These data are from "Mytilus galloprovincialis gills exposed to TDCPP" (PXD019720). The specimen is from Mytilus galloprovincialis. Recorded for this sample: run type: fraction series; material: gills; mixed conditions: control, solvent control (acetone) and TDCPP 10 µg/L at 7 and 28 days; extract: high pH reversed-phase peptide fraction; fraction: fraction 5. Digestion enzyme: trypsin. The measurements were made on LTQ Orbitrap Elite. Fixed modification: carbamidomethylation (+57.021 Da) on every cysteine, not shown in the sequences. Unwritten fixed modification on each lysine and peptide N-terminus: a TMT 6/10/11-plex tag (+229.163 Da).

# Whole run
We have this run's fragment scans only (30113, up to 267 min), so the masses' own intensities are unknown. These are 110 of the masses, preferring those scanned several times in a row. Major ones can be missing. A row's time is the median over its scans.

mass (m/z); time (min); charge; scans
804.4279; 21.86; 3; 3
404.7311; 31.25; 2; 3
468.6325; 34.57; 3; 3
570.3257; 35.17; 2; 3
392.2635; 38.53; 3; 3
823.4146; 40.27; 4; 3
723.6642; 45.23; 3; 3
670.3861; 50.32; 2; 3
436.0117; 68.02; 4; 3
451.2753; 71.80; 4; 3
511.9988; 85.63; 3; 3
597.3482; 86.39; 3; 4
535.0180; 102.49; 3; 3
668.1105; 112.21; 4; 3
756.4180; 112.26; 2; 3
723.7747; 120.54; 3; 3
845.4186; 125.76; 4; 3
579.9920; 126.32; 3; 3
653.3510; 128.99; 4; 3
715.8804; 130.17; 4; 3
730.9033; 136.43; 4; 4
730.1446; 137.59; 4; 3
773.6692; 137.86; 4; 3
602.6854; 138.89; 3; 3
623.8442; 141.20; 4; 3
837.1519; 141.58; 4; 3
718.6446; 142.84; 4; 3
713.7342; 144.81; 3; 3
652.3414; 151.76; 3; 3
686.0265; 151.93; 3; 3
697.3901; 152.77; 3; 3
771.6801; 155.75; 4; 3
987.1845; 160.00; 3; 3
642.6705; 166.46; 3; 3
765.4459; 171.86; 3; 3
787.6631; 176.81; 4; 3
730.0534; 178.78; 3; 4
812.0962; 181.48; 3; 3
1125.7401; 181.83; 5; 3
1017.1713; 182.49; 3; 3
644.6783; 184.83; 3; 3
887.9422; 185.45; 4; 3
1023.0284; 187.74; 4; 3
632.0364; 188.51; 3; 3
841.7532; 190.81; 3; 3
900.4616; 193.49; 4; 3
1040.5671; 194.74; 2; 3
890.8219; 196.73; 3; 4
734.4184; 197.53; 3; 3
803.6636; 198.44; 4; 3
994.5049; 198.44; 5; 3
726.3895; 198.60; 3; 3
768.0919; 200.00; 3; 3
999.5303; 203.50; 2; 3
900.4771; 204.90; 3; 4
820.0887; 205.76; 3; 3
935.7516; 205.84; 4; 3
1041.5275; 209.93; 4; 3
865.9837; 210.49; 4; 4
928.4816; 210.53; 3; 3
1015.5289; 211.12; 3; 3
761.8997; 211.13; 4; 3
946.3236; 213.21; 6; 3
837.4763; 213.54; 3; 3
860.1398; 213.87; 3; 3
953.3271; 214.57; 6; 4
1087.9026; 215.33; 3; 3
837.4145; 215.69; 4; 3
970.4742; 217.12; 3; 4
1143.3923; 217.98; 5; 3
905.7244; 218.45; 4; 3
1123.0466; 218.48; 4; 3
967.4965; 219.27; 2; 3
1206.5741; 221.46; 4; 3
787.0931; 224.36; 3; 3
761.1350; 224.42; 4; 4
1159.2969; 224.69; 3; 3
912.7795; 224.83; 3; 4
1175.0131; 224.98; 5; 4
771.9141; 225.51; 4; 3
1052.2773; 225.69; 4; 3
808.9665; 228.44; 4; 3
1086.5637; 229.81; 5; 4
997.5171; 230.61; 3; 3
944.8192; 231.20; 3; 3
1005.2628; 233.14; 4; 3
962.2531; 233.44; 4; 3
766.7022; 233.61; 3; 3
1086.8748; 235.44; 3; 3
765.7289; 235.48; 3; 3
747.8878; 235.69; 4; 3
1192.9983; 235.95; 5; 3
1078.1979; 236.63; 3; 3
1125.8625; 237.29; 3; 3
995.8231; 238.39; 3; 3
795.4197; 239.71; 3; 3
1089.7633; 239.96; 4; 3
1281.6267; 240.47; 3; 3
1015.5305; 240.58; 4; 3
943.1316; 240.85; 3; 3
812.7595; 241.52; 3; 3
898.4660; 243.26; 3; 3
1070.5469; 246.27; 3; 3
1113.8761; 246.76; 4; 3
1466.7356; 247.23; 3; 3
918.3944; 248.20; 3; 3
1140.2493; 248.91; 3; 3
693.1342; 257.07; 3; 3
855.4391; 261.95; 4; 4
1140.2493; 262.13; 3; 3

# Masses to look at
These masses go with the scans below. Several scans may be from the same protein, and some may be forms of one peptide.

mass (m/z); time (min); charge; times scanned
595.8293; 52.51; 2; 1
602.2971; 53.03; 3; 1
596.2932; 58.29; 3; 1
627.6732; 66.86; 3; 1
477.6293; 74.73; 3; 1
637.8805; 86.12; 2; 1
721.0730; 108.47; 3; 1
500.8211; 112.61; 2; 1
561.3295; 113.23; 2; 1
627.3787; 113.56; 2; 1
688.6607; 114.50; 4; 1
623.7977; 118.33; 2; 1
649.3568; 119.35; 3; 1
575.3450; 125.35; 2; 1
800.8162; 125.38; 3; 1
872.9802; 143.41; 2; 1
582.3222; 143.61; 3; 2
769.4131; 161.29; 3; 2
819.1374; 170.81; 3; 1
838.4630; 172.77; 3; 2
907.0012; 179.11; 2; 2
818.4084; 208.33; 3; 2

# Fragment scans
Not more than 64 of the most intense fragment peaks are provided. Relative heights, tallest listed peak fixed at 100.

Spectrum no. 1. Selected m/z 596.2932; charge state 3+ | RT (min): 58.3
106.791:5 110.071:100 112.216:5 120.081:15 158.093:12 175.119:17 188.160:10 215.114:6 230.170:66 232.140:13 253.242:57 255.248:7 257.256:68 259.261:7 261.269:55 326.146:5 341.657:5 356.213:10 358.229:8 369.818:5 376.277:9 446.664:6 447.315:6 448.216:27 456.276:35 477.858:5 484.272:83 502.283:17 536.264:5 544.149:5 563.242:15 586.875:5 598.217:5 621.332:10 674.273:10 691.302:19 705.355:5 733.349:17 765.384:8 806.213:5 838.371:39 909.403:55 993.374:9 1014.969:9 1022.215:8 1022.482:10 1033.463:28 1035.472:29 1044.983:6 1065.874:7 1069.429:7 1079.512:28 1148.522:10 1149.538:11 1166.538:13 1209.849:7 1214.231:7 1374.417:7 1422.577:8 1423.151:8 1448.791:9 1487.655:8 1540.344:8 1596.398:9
Candidate peptides:
1) S[Dehydrated]GQHSGLAFQDSEGR: good
Assigned peaks: y1 175.119, y2 232.140, y4 448.216, y5 563.242, y6 691.302, y7 838.371, y8 909.403, y9 1022.482, y10 1079.512, y11 1166.538, b2 356.213, b3 484.272, b4 621.332, b6 765.384, y1-NH3 158.093, y2-NH3 215.114, y6-NH3 674.273, a3 456.276, H immonium 110.071, F immonium 120.081, intact tag 230.170

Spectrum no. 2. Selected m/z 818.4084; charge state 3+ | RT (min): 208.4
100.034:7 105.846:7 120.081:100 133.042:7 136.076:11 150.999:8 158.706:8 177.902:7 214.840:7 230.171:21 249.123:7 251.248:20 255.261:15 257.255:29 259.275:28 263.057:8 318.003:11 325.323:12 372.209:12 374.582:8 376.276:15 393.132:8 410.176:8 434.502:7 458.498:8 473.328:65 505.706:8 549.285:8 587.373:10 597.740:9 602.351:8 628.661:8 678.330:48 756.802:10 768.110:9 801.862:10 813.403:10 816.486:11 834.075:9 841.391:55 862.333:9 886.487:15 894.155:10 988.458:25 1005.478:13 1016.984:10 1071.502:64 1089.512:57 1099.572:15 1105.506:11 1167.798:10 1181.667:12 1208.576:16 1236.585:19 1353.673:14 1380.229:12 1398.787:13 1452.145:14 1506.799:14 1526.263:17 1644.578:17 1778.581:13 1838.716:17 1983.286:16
Candidate peptides:
1) FGDEYFTFLVECENPK: firm
Assigned peaks: y1 376.276, y2 473.328, y3 587.373, y6 1005.478, b3 549.285, b4 678.330, b5 841.391, b6 988.458, b7 1089.512, b8 1236.585, b7-H2O 1071.502, a5 813.403, a8 1208.576, internal FT 249.123, F immonium 120.081, C(cam) immonium 133.042, Y immonium 136.076, intact tag 230.171

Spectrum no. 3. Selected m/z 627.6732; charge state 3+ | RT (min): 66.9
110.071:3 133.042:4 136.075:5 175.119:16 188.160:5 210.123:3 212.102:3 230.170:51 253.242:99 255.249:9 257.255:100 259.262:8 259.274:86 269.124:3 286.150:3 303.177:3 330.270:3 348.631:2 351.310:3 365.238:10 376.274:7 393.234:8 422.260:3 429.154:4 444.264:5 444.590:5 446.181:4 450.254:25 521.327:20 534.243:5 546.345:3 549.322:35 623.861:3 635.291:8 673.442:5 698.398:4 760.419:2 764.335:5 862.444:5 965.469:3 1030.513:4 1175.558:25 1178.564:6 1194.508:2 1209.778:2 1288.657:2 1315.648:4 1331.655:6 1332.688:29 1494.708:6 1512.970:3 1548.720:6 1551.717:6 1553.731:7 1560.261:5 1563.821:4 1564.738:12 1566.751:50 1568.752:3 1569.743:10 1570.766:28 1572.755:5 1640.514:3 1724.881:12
Candidate peptides:
1) YGVPNKETACQR: firm
Assigned peaks: y1 175.119, y2 303.177, y4 534.243, y5 635.291, y6 764.335, y9 1332.688, b1 393.234, b2 450.254, b3 549.322, b5 760.419, b7(2+) 623.861, y2-NH3 286.150, y3-NH3 446.181, a1 365.238, a2 422.260, a3 521.327, internal PNKE 698.398, C(cam) immonium 133.042, Y immonium 136.075, intact tag 230.170

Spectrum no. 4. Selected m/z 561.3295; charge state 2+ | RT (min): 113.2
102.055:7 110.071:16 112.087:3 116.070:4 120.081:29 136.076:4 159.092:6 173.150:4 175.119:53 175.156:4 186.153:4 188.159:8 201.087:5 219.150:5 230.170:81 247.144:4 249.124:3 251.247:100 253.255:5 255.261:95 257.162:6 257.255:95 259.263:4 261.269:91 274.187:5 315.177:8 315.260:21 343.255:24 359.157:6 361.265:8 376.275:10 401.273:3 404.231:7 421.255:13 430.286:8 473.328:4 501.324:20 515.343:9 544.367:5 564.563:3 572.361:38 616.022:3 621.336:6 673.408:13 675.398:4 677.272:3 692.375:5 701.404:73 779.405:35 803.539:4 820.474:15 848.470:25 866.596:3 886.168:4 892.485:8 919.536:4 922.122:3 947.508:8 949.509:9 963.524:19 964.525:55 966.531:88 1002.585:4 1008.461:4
Candidate peptides:
1) LSAAEFVR: firm
Assigned peaks: y1 175.119, y2 274.187, y3 421.255, y5 621.336, y6 692.375, y7 779.405, b1 343.255, b2 430.286, b3 501.324, b4 572.361, b5 701.404, b6 848.470, y2-NH3 257.162, y3-NH3 404.231, a1 315.260, a3 473.328, a4 544.367, a5 673.408, a6 820.474, internal SAAE 359.157, E immonium 102.055, R-NH3 immonium 112.087, F immonium 120.081, intact tag 230.170

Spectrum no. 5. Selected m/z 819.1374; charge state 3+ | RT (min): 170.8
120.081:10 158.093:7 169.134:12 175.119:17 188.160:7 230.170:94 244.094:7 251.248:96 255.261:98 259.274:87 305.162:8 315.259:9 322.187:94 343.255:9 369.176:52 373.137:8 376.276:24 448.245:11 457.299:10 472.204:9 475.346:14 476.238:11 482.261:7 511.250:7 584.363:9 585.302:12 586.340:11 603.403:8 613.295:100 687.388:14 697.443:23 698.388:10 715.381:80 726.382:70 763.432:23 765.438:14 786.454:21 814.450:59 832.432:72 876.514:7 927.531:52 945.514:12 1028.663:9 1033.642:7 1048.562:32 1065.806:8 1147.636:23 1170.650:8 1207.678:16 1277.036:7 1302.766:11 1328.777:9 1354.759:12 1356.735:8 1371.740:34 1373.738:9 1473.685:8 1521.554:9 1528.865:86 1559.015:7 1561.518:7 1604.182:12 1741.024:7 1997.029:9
Candidate peptides:
1) LNEEVLPEKIPGLQDFR: firm
Assigned peaks: y1 175.119, y2 322.187, y7 832.432, y8 945.514, y9 1302.766, y11 1528.865, y13 1741.024, b1 343.255, b2 457.299, b3 586.340, b4 715.381, b5 814.450, b6 927.531, y1-NH3 158.093, y2-NH3 305.162, y16-NH3(2+) 1048.562, a1 315.259, a4 687.388, a5 786.454, internal NEE 373.137, internal NEEV 472.204, internal PGLQD 511.250, internal PEK 584.363, internal LPEK 697.443, F immonium 120.081, intact tag 230.170

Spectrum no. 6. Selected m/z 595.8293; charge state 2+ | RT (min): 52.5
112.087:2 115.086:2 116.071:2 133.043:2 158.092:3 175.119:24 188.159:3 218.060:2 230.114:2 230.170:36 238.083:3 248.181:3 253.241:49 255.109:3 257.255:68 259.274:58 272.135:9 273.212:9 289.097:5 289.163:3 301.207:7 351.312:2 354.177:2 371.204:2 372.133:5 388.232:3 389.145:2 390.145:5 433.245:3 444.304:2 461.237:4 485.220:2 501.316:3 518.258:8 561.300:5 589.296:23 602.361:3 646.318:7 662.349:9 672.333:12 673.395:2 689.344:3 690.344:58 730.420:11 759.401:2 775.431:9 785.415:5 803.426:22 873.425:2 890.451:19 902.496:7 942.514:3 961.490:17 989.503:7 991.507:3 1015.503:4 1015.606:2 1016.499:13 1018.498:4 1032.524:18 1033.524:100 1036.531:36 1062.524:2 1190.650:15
Candidate peptides:
1) ACGATIVNR: firm
Assigned peaks: y1 175.119, y2 289.163, y3 388.232, y4 501.316, y5 602.361, y6 673.395, y7 730.420, y8 890.451, b1 301.207, b2 461.237, b3 518.258, b4 589.296, b5 690.344, b6 803.426, b7 902.496, y1-NH3 158.092, y2-NH3 272.135, y3-NH3 371.204, y8-NH3 873.425, b5-H2O 672.333, b6-H2O 785.415, a1 273.212, a2 433.245, a4 561.300, a5 662.349, a6 775.431, precursor 1190.650, internal GAT 230.114, internal CGA 289.097, internal CGAT 390.145, R-NH3 immonium 112.087, C(cam) immonium 133.043, intact tag 230.170

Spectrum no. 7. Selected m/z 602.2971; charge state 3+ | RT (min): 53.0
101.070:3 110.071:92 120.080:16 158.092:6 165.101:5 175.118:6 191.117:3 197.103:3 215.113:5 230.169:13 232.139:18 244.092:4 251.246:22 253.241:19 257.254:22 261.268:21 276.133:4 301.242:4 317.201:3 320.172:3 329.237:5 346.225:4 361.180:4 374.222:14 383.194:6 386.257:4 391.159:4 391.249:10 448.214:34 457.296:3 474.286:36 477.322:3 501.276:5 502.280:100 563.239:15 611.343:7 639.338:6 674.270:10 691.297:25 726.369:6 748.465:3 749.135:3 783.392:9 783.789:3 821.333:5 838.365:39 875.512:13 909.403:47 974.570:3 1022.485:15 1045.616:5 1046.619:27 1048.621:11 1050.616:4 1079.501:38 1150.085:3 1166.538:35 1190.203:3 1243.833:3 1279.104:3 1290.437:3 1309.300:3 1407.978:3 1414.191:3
Against scan 1, this peptide measures about 18.01 Da heavier. The peaks in common include that scan's y4, y5, y6, y7, y8, y9, y10 and y11. Shifted by that mass: that scan's b2 to 374.222, b3 to 502.280, b4 to 639.338, b6 to 783.392.
Candidate peptides:
1) SGQHSGLAFQDSEGR: firm
Assigned peaks: y1 175.118, y2 232.139, y3 361.180, y4 448.214, y5 563.239, y6 691.297, y7 838.365, y8 909.403, y9 1022.485, y10 1079.501, y11 1166.538, b1 317.201, b2 374.222, b3 502.280, b4 639.338, b4(2+) 320.172, b5 726.369, b6 783.392, y1-NH3 158.092, y2-NH3 215.113, y6-NH3 674.270, y7-NH3 821.333, b6-H2O(2+) 383.194, a2 346.225, a3 474.286, a4 611.343, internal QD 244.092, internal FQ 276.133, internal FQD 391.159, Q immonium 101.070, H immonium 110.071, F immonium 120.080, intact tag 230.169

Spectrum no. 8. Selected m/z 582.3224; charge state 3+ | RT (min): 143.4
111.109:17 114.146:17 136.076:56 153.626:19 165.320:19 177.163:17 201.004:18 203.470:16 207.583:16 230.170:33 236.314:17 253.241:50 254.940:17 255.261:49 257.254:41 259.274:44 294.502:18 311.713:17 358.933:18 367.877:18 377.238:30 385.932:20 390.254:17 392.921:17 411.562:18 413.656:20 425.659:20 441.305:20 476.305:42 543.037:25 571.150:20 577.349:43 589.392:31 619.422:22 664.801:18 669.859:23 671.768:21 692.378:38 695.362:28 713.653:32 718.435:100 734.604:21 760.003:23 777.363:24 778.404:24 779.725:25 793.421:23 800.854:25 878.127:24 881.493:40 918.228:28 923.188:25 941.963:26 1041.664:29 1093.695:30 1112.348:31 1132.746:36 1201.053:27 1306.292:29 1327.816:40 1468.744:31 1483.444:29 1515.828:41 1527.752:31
Candidate peptides:
1) FVIEYATDGSGK: firm
Assigned peaks: y4 577.349, y5 692.378, y6 793.421, b1 377.238, b2 476.305, b3 589.392, b4 718.435, b5 881.493, Y immonium 136.076, intact tag 230.170

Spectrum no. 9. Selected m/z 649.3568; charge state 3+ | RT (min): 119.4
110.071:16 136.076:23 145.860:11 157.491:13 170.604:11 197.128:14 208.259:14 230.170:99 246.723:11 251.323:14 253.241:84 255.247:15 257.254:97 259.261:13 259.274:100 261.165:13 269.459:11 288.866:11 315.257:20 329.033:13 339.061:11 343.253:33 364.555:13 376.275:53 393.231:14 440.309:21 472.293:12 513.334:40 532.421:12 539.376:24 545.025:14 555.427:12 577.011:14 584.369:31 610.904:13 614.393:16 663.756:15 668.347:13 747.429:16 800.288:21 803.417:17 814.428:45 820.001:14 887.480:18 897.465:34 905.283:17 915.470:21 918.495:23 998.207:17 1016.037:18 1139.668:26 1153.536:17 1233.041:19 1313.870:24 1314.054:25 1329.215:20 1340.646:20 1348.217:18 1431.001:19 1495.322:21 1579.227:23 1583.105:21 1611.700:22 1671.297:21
Candidate peptides:
1) IPVCDTLGNYAHK: firm
Assigned peaks: y1 376.275, y2 513.334, y3 584.369, y4 747.429, y6 918.495, b1 343.253, b2 440.309, b3 539.376, b5 814.428, b6 915.470, b6-H2O 897.465, a1 315.257, a6 887.480, H immonium 110.071, Y immonium 136.076, intact tag 230.170

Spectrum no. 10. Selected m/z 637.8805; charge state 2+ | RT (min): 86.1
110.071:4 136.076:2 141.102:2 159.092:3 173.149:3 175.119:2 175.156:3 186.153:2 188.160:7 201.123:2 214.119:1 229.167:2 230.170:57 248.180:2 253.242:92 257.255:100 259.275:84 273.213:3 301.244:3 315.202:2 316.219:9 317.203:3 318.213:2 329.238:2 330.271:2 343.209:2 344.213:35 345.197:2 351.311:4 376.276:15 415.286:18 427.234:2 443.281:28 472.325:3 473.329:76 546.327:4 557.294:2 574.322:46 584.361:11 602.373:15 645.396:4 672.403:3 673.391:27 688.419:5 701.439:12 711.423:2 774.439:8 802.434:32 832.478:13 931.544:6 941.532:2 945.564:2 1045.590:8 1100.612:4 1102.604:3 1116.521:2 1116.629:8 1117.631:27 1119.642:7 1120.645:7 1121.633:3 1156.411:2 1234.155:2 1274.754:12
Candidate peptides:
1) NVMVEPK: firm
Assigned peaks: y1 376.276, y2 473.329, y3 602.373, y4 701.439, y5 832.478, y6 931.544, b1 344.213, b2 443.281, b3 574.322, b4 673.391, b5 802.434, y3-H2O 584.361, b3-NH3 557.294, a1 316.219, a2 415.286, a3 546.327, a4 645.396, a5 774.439, precursor 1274.754, intact tag 230.170

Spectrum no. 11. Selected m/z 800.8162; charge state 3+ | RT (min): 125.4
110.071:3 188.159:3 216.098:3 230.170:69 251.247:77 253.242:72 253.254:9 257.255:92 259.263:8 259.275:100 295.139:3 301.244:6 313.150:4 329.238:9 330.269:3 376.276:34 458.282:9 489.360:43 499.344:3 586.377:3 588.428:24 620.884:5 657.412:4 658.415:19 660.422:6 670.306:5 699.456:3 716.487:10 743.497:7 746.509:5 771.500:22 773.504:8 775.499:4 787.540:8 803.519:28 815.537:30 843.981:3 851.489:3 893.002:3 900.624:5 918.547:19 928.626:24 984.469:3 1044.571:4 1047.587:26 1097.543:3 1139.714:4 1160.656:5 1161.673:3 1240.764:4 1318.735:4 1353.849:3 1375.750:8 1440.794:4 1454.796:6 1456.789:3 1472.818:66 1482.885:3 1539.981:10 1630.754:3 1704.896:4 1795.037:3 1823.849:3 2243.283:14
Candidate peptides:
1) VEKIPGGTIEDSQVLK: firm
Assigned peaks: y1 376.276, y2 489.360, y3 588.428, y4 716.487, y5 803.519, y6 918.547, y7 1047.587, y8 1160.656, y10 1318.735, y11 1375.750, y12 1472.818, b1 329.238, b2 458.282, b3 815.537, b4 928.626, b7 1139.714, b8 1240.764, b8(2+) 620.884, b9 1353.849, b10 1482.885, y4-NH3 699.456, y12-H2O 1454.796, a1 301.244, a3 787.540, a4 900.624, internal GGT 216.098, internal PGGT 313.150, intact tag 230.170

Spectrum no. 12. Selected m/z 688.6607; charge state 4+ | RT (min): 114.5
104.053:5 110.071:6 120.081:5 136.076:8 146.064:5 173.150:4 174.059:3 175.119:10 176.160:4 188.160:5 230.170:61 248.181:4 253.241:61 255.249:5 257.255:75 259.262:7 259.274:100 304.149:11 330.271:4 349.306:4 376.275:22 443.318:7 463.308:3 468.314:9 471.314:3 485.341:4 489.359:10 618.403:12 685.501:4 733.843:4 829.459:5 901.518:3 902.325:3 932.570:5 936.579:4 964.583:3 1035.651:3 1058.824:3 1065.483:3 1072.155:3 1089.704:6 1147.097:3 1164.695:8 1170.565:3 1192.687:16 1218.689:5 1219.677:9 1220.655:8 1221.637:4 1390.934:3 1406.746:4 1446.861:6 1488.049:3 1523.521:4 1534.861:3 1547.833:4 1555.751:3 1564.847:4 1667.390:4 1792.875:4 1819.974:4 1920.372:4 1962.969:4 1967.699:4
Candidate peptides:
1) VRPPPSTVEIEEVNKEIK: good
Assigned peaks: y1 376.275, y2 489.359, y3 618.403, y5 1089.704, y8 1446.861, b2 485.341, b7 964.583, b9 1192.687, b2-NH3 468.314, a7 936.579, a9 1164.695, intact tag 230.170

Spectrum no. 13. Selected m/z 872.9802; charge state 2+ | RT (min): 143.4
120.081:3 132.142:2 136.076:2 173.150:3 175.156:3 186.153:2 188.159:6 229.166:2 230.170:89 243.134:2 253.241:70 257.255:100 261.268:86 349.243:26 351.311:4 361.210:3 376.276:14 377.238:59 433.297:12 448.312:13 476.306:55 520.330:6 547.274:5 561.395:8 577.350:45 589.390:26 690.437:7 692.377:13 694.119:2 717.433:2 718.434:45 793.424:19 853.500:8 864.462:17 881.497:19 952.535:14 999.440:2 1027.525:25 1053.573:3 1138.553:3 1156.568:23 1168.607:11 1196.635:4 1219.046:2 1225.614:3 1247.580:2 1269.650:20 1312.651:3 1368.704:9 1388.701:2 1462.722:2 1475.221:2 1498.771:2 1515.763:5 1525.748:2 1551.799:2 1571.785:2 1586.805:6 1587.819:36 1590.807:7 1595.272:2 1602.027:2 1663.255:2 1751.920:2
The same neutral mass as scan 8, at another charge and at about the same time. Recurring here: scan 8's b1, b2, b3, b4, b5, y4, y5 and y6.
Candidate peptides:
1) FVIEYATDGSGK: firm
Assigned peaks: y1 376.276, y2 433.297, y3 520.330, y4 577.350, y5 692.377, y6 793.424, y7 864.462, y8 1027.525, y9 1156.568, y10 1269.650, b1 377.238, b2 476.306, b3 589.390, b4 718.434, b5 881.497, b6 952.535, b7 1053.573, b8 1168.607, b10 1312.651, y9-H2O 1138.553, a1 349.243, a2 448.312, a3 561.395, a4 690.437, a5 853.500, internal IE 243.134, F immonium 120.081, Y immonium 136.076, intact tag 230.170

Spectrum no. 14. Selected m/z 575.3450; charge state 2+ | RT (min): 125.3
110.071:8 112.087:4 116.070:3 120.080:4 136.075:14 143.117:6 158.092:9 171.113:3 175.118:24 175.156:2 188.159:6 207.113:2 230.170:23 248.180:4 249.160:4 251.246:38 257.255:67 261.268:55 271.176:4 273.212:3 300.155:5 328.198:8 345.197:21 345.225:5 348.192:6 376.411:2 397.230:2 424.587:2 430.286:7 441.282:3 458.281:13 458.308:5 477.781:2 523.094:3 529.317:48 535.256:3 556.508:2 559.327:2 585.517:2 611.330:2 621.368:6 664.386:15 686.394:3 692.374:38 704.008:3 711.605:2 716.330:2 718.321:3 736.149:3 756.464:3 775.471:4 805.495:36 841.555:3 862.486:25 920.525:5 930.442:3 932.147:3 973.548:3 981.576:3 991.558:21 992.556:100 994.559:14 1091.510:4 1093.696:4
Candidate peptides:
1) DIAYIGLR: firm
Assigned peaks: y1 175.118, y3 345.225, y4 458.308, y5 621.368, y7 805.495, b1 345.197, b2 458.281, b3 529.317, b4 692.374, b6 862.486, y1-NH3 158.092, y2-NH3 271.176, y3-NH3 328.198, y4-NH3 441.282, a2 430.286, a4 664.386, internal IAY 348.192, R-NH3 immonium 112.087, Y immonium 136.075, intact tag 230.170

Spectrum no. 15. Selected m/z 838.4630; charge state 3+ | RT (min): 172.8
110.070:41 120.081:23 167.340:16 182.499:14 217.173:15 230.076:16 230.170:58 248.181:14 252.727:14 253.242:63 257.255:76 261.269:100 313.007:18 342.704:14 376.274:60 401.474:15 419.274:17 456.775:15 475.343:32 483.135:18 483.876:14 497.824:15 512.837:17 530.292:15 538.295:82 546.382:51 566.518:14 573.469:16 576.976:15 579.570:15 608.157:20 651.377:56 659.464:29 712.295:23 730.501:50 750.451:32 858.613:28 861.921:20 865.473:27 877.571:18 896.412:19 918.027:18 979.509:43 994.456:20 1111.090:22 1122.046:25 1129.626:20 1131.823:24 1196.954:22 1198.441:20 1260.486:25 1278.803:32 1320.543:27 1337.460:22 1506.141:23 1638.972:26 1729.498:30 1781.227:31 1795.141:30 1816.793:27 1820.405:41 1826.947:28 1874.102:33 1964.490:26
Candidate peptides:
1) NGHLVDNLDNDSLFALAVK: firm
Assigned peaks: y1 376.274, y2 475.343, y3 546.382, y4 659.464, y5 730.501, y6 877.571, b3 538.295, b4 651.377, b5 750.451, b6 865.473, b7 979.509, H immonium 110.070, F immonium 120.081, intact tag 230.170

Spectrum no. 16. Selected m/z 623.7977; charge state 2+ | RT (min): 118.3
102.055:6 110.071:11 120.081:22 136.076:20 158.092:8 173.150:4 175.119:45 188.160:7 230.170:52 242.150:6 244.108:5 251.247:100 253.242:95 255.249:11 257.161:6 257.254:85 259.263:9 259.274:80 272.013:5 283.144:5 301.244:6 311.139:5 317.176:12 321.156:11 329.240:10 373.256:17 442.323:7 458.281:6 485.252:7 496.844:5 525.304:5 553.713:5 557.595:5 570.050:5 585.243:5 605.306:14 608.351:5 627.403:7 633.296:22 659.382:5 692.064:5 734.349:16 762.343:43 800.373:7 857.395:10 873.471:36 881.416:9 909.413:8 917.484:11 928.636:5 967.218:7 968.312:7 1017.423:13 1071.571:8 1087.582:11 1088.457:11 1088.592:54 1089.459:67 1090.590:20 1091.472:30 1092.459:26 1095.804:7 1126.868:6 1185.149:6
Candidate peptides:
1) CGWEFYR: firm
Assigned peaks: y1 175.119, y3 485.252, y5 800.373, y6 857.395, b3 633.296, b4 762.343, b5 909.413, y1-NH3 158.092, y2-NH3 321.156, a3 605.306, a4 734.349, a5 881.416, E immonium 102.055, F immonium 120.081, Y immonium 136.076, intact tag 230.170
Probably mixed in: VLQGMDVVR, charge 2, m/z 623.36; its peaks: y3 373.256, b2 442.323, b4 627.403, b6 873.471, y8 917.484

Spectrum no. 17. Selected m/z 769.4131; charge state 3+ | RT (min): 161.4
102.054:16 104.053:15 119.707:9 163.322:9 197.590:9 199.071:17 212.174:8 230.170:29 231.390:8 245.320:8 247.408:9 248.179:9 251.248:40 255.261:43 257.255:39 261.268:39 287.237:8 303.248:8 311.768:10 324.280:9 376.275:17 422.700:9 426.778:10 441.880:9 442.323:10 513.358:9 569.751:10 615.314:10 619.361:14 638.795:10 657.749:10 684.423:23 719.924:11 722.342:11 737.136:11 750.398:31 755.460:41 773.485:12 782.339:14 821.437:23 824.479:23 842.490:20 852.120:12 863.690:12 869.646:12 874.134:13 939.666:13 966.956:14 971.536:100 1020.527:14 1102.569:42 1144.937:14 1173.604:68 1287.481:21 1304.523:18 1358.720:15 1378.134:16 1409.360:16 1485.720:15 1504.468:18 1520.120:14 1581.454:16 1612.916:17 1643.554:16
Candidate peptides:
1) LVAGGGASEMALAQAMNEK: firm
Assigned peaks: y1 376.275, y3 619.361, y4 750.398, y5 821.437, y7 1020.527, b2 442.323, b3 513.358, b6 684.423, b7 755.460, b8 842.490, b9 971.536, b10 1102.569, b11 1173.604, b8-H2O 824.479, E immonium 102.054, M immonium 104.053, intact tag 230.170

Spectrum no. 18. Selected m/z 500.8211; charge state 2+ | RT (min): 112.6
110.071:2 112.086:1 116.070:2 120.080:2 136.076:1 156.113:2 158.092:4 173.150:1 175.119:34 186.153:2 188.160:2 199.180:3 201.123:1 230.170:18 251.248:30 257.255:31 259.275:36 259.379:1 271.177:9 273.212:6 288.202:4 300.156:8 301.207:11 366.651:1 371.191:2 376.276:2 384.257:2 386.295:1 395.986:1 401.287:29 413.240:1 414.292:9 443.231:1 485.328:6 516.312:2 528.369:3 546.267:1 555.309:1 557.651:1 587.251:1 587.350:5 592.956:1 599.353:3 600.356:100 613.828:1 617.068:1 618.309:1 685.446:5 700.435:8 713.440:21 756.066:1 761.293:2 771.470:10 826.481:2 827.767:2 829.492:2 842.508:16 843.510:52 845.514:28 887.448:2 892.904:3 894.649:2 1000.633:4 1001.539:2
Candidate peptides:
1) AIADIIR: firm
Assigned peaks: y1 175.119, y2 288.202, y3 401.287, y4 516.312, y5 587.350, y6 700.435, b1 301.207, b2 414.292, b3 485.328, b4 600.356, b5 713.440, y1-NH3 158.092, y2-NH3 271.177, y3-NH3 384.257, a1 273.212, a2 386.295, a5 685.446, precursor 1000.633, internal IAD 300.156, internal IADI 413.240, R-NH3 immonium 112.086, intact tag 230.170

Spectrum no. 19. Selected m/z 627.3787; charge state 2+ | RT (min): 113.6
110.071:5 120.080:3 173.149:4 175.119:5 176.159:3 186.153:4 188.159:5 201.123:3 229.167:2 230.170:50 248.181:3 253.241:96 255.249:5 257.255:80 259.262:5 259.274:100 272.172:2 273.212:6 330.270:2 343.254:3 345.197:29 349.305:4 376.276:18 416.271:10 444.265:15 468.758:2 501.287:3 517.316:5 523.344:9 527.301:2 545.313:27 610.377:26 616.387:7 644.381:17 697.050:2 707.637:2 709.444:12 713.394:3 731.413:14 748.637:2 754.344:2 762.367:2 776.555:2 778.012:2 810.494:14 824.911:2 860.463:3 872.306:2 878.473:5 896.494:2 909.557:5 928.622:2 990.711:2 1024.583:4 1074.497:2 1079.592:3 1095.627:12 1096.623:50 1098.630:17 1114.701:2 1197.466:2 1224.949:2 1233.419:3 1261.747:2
Candidate peptides:
1) DVTVSFK: good
Assigned peaks: y1 376.276, y2 523.344, y3 610.377, y4 709.444, y5 810.494, y6 909.557, b1 345.197, b2 444.265, b3 545.313, b4 644.381, b5 731.413, b3-H2O 527.301, b6-H2O 860.463, a2 416.271, a3 517.316, a4 616.387, F immonium 120.080, intact tag 230.170

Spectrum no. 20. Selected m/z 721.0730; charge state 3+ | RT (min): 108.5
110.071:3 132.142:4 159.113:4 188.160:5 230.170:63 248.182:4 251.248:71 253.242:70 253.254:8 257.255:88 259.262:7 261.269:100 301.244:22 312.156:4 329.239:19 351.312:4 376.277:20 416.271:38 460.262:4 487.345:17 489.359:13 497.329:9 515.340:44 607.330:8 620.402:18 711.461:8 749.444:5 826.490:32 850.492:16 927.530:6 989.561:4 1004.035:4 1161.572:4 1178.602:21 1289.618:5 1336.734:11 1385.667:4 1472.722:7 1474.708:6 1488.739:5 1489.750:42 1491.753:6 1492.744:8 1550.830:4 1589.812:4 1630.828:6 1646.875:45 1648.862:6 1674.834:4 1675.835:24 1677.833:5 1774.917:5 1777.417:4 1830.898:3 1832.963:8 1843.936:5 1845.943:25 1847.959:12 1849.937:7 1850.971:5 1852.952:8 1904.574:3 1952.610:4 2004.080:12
Candidate peptides:
1) VSVPVDTNNRTEMLK: firm
Assigned peaks: y1 376.277, y2 489.359, y3 620.402, y4 749.444, y5 850.492, y12 1646.875, y14 1832.963, b1 329.239, b2 416.271, b3 515.340, b5 711.461, b6 826.490, b7 927.530, y6-NH3 989.561, b3-H2O 497.329, a1 301.244, a3 487.345, internal PVD 312.156, intact tag 230.170

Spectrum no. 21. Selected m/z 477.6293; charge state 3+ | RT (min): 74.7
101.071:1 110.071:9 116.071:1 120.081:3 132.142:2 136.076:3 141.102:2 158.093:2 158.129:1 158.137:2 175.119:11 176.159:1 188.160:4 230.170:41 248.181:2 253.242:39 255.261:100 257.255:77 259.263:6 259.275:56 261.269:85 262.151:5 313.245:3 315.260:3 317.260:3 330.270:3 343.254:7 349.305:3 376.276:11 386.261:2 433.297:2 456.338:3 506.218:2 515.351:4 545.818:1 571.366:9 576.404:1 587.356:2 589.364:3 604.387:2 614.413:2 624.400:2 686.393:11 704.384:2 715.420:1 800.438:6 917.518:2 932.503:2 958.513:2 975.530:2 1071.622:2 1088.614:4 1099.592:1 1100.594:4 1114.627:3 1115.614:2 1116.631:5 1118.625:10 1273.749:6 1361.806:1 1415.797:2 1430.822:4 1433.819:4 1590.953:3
Candidate peptides:
1) LLKEQADR: tentative
Assigned peaks: y1 175.119, y6 975.530, y7 1088.614, b1 343.254, b2 456.338, b6(2+) 571.366, y1-NH3 158.093, y6-NH3 958.513, a1 315.260, Q immonium 101.071, intact tag 230.170

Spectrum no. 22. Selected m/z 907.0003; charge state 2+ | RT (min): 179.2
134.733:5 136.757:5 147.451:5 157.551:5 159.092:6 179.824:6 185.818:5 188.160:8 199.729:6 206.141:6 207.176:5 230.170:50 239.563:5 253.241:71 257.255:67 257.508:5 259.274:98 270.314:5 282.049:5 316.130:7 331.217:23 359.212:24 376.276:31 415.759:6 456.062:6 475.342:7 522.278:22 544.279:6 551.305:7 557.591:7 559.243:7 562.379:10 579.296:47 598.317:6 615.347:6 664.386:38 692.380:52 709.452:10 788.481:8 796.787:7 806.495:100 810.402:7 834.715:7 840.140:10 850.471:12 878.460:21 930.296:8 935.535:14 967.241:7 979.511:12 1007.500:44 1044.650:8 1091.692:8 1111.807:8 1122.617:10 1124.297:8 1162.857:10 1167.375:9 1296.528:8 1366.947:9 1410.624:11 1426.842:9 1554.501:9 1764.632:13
Candidate peptides:
1) EYGIWEPFSVK: firm
Assigned peaks: y1 376.276, y2 475.342, y3 562.379, y4 709.452, y5 806.495, y6 935.535, b1 359.212, b2 522.278, b3 579.296, b4 692.380, b5 878.460, b6 1007.500, y5-H2O 788.481, a1 331.217, a3 551.305, a4 664.386, a6 979.511, internal WE 316.130, W immonium 159.092, intact tag 230.170

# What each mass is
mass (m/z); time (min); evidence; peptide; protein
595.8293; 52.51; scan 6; ACGATIVNR; T-complex protein 1 subunit gamma (A0A8B6E7D7)
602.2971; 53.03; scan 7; SGQHSGLAFQDSEGR; Fascin (A0A8B6FU64)
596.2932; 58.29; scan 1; S[Dehydrated]GQHSGLAFQDSEGR; Fascin (A0A8B6FU64)
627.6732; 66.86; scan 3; YGVPNKETACQR; Thyroglobulin type-1 domain-containing protein (A0A8B6C4T2)
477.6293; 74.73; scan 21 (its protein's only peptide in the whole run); LLKEQADR (only a guess); Uncharacterized protein (A0A8B6HQ08), if the peptide is right (rests on one peptide)
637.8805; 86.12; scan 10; NVMVEPK; T-complex protein 1 subunit gamma (A0A8B6E7D7)
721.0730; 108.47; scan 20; VSVPVDTNNRTEMLK; T-complex protein 1 subunit gamma (A0A8B6E7D7)
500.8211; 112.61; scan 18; AIADIIR; T-complex protein 1 subunit gamma (A0A8B6E7D7)
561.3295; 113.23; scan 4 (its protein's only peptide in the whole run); LSAAEFVR; EF-hand domain-containing protein (A0A8B6CRE6) (rests on one peptide)
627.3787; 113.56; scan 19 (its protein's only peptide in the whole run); DVTVSFK; Hydrocephalus-inducing protein (A0A8B6GDL3) (rests on one peptide)
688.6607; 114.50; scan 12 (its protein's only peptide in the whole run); VRPPPSTVEIEEVNKEIK; Uncharacterized protein (A0A8B6EPN5) (rests on one peptide)
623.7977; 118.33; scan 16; CGWEFYR; NADH dehydrogenase (Ubiquinone) 1 alpha subcomplex subunit 8 (A0A8B6DFL9)
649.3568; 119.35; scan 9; IPVCDTLGNYAHK; Thyroglobulin type-1 domain-containing protein (A0A8B6C4T2)
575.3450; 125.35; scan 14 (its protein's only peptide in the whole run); DIAYIGLR; Arginase (A0A8B6BH93) (rests on one peptide)
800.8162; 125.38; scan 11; VEKIPGGTIEDSQVLK; T-complex protein 1 subunit gamma (A0A8B6E7D7)
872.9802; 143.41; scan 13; FVIEYATDGSGK; Fascin (A0A8B6FU64)
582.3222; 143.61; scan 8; FVIEYATDGSGK; Fascin (A0A8B6FU64)
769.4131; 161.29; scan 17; LVAGGGASEMALAQAMNEK; T-complex protein 1 subunit gamma (A0A8B6E7D7)
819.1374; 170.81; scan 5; LNEEVLPEKIPGLQDFR; NADH dehydrogenase (Ubiquinone) 1 alpha subcomplex subunit 8 (A0A8B6DFL9)
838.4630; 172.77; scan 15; NGHLVDNLDNDSLFALAVK; Fascin (A0A8B6FU64)
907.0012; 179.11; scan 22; EYGIWEPFSVK; T-complex protein 1 subunit gamma (A0A8B6E7D7)
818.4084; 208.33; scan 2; FGDEYFTFLVECENPK; T-complex protein 1 subunit gamma (A0A8B6E7D7)

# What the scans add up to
- Scans 1, 7, 8, 13 and 15: 3 peptides of Fascin (MGAL_10B027908, A0A8B6FU64). These scans cover residues 93-104 and 200-233 of its 502 residues.
- Scans 2, 6, 10, 11, 17, 18, 20 and 22: 8 peptides of T-complex protein 1 subunit gamma (MGAL_10B045518, A0A8B6E7D7). These scans cover residues 21-27, 130-144, 191-206, 316-324, 345-360, 390-415 and 482-492 of its 540 residues.
- Scans 3 and 9: 2 peptides of Thyroglobulin type-1 domain-containing protein (MGAL_10B089008, A0A8B6C4T2). These scans cover residues 23-34 and 50-62 of its 288 residues.
- Scans 5 and 16: 2 peptides of NADH dehydrogenase (Ubiquinone) 1 alpha subcomplex subunit 8 (MGAL_10B040702, A0A8B6DFL9). These scans cover residues 23-29 and 98-114 of its 130 residues.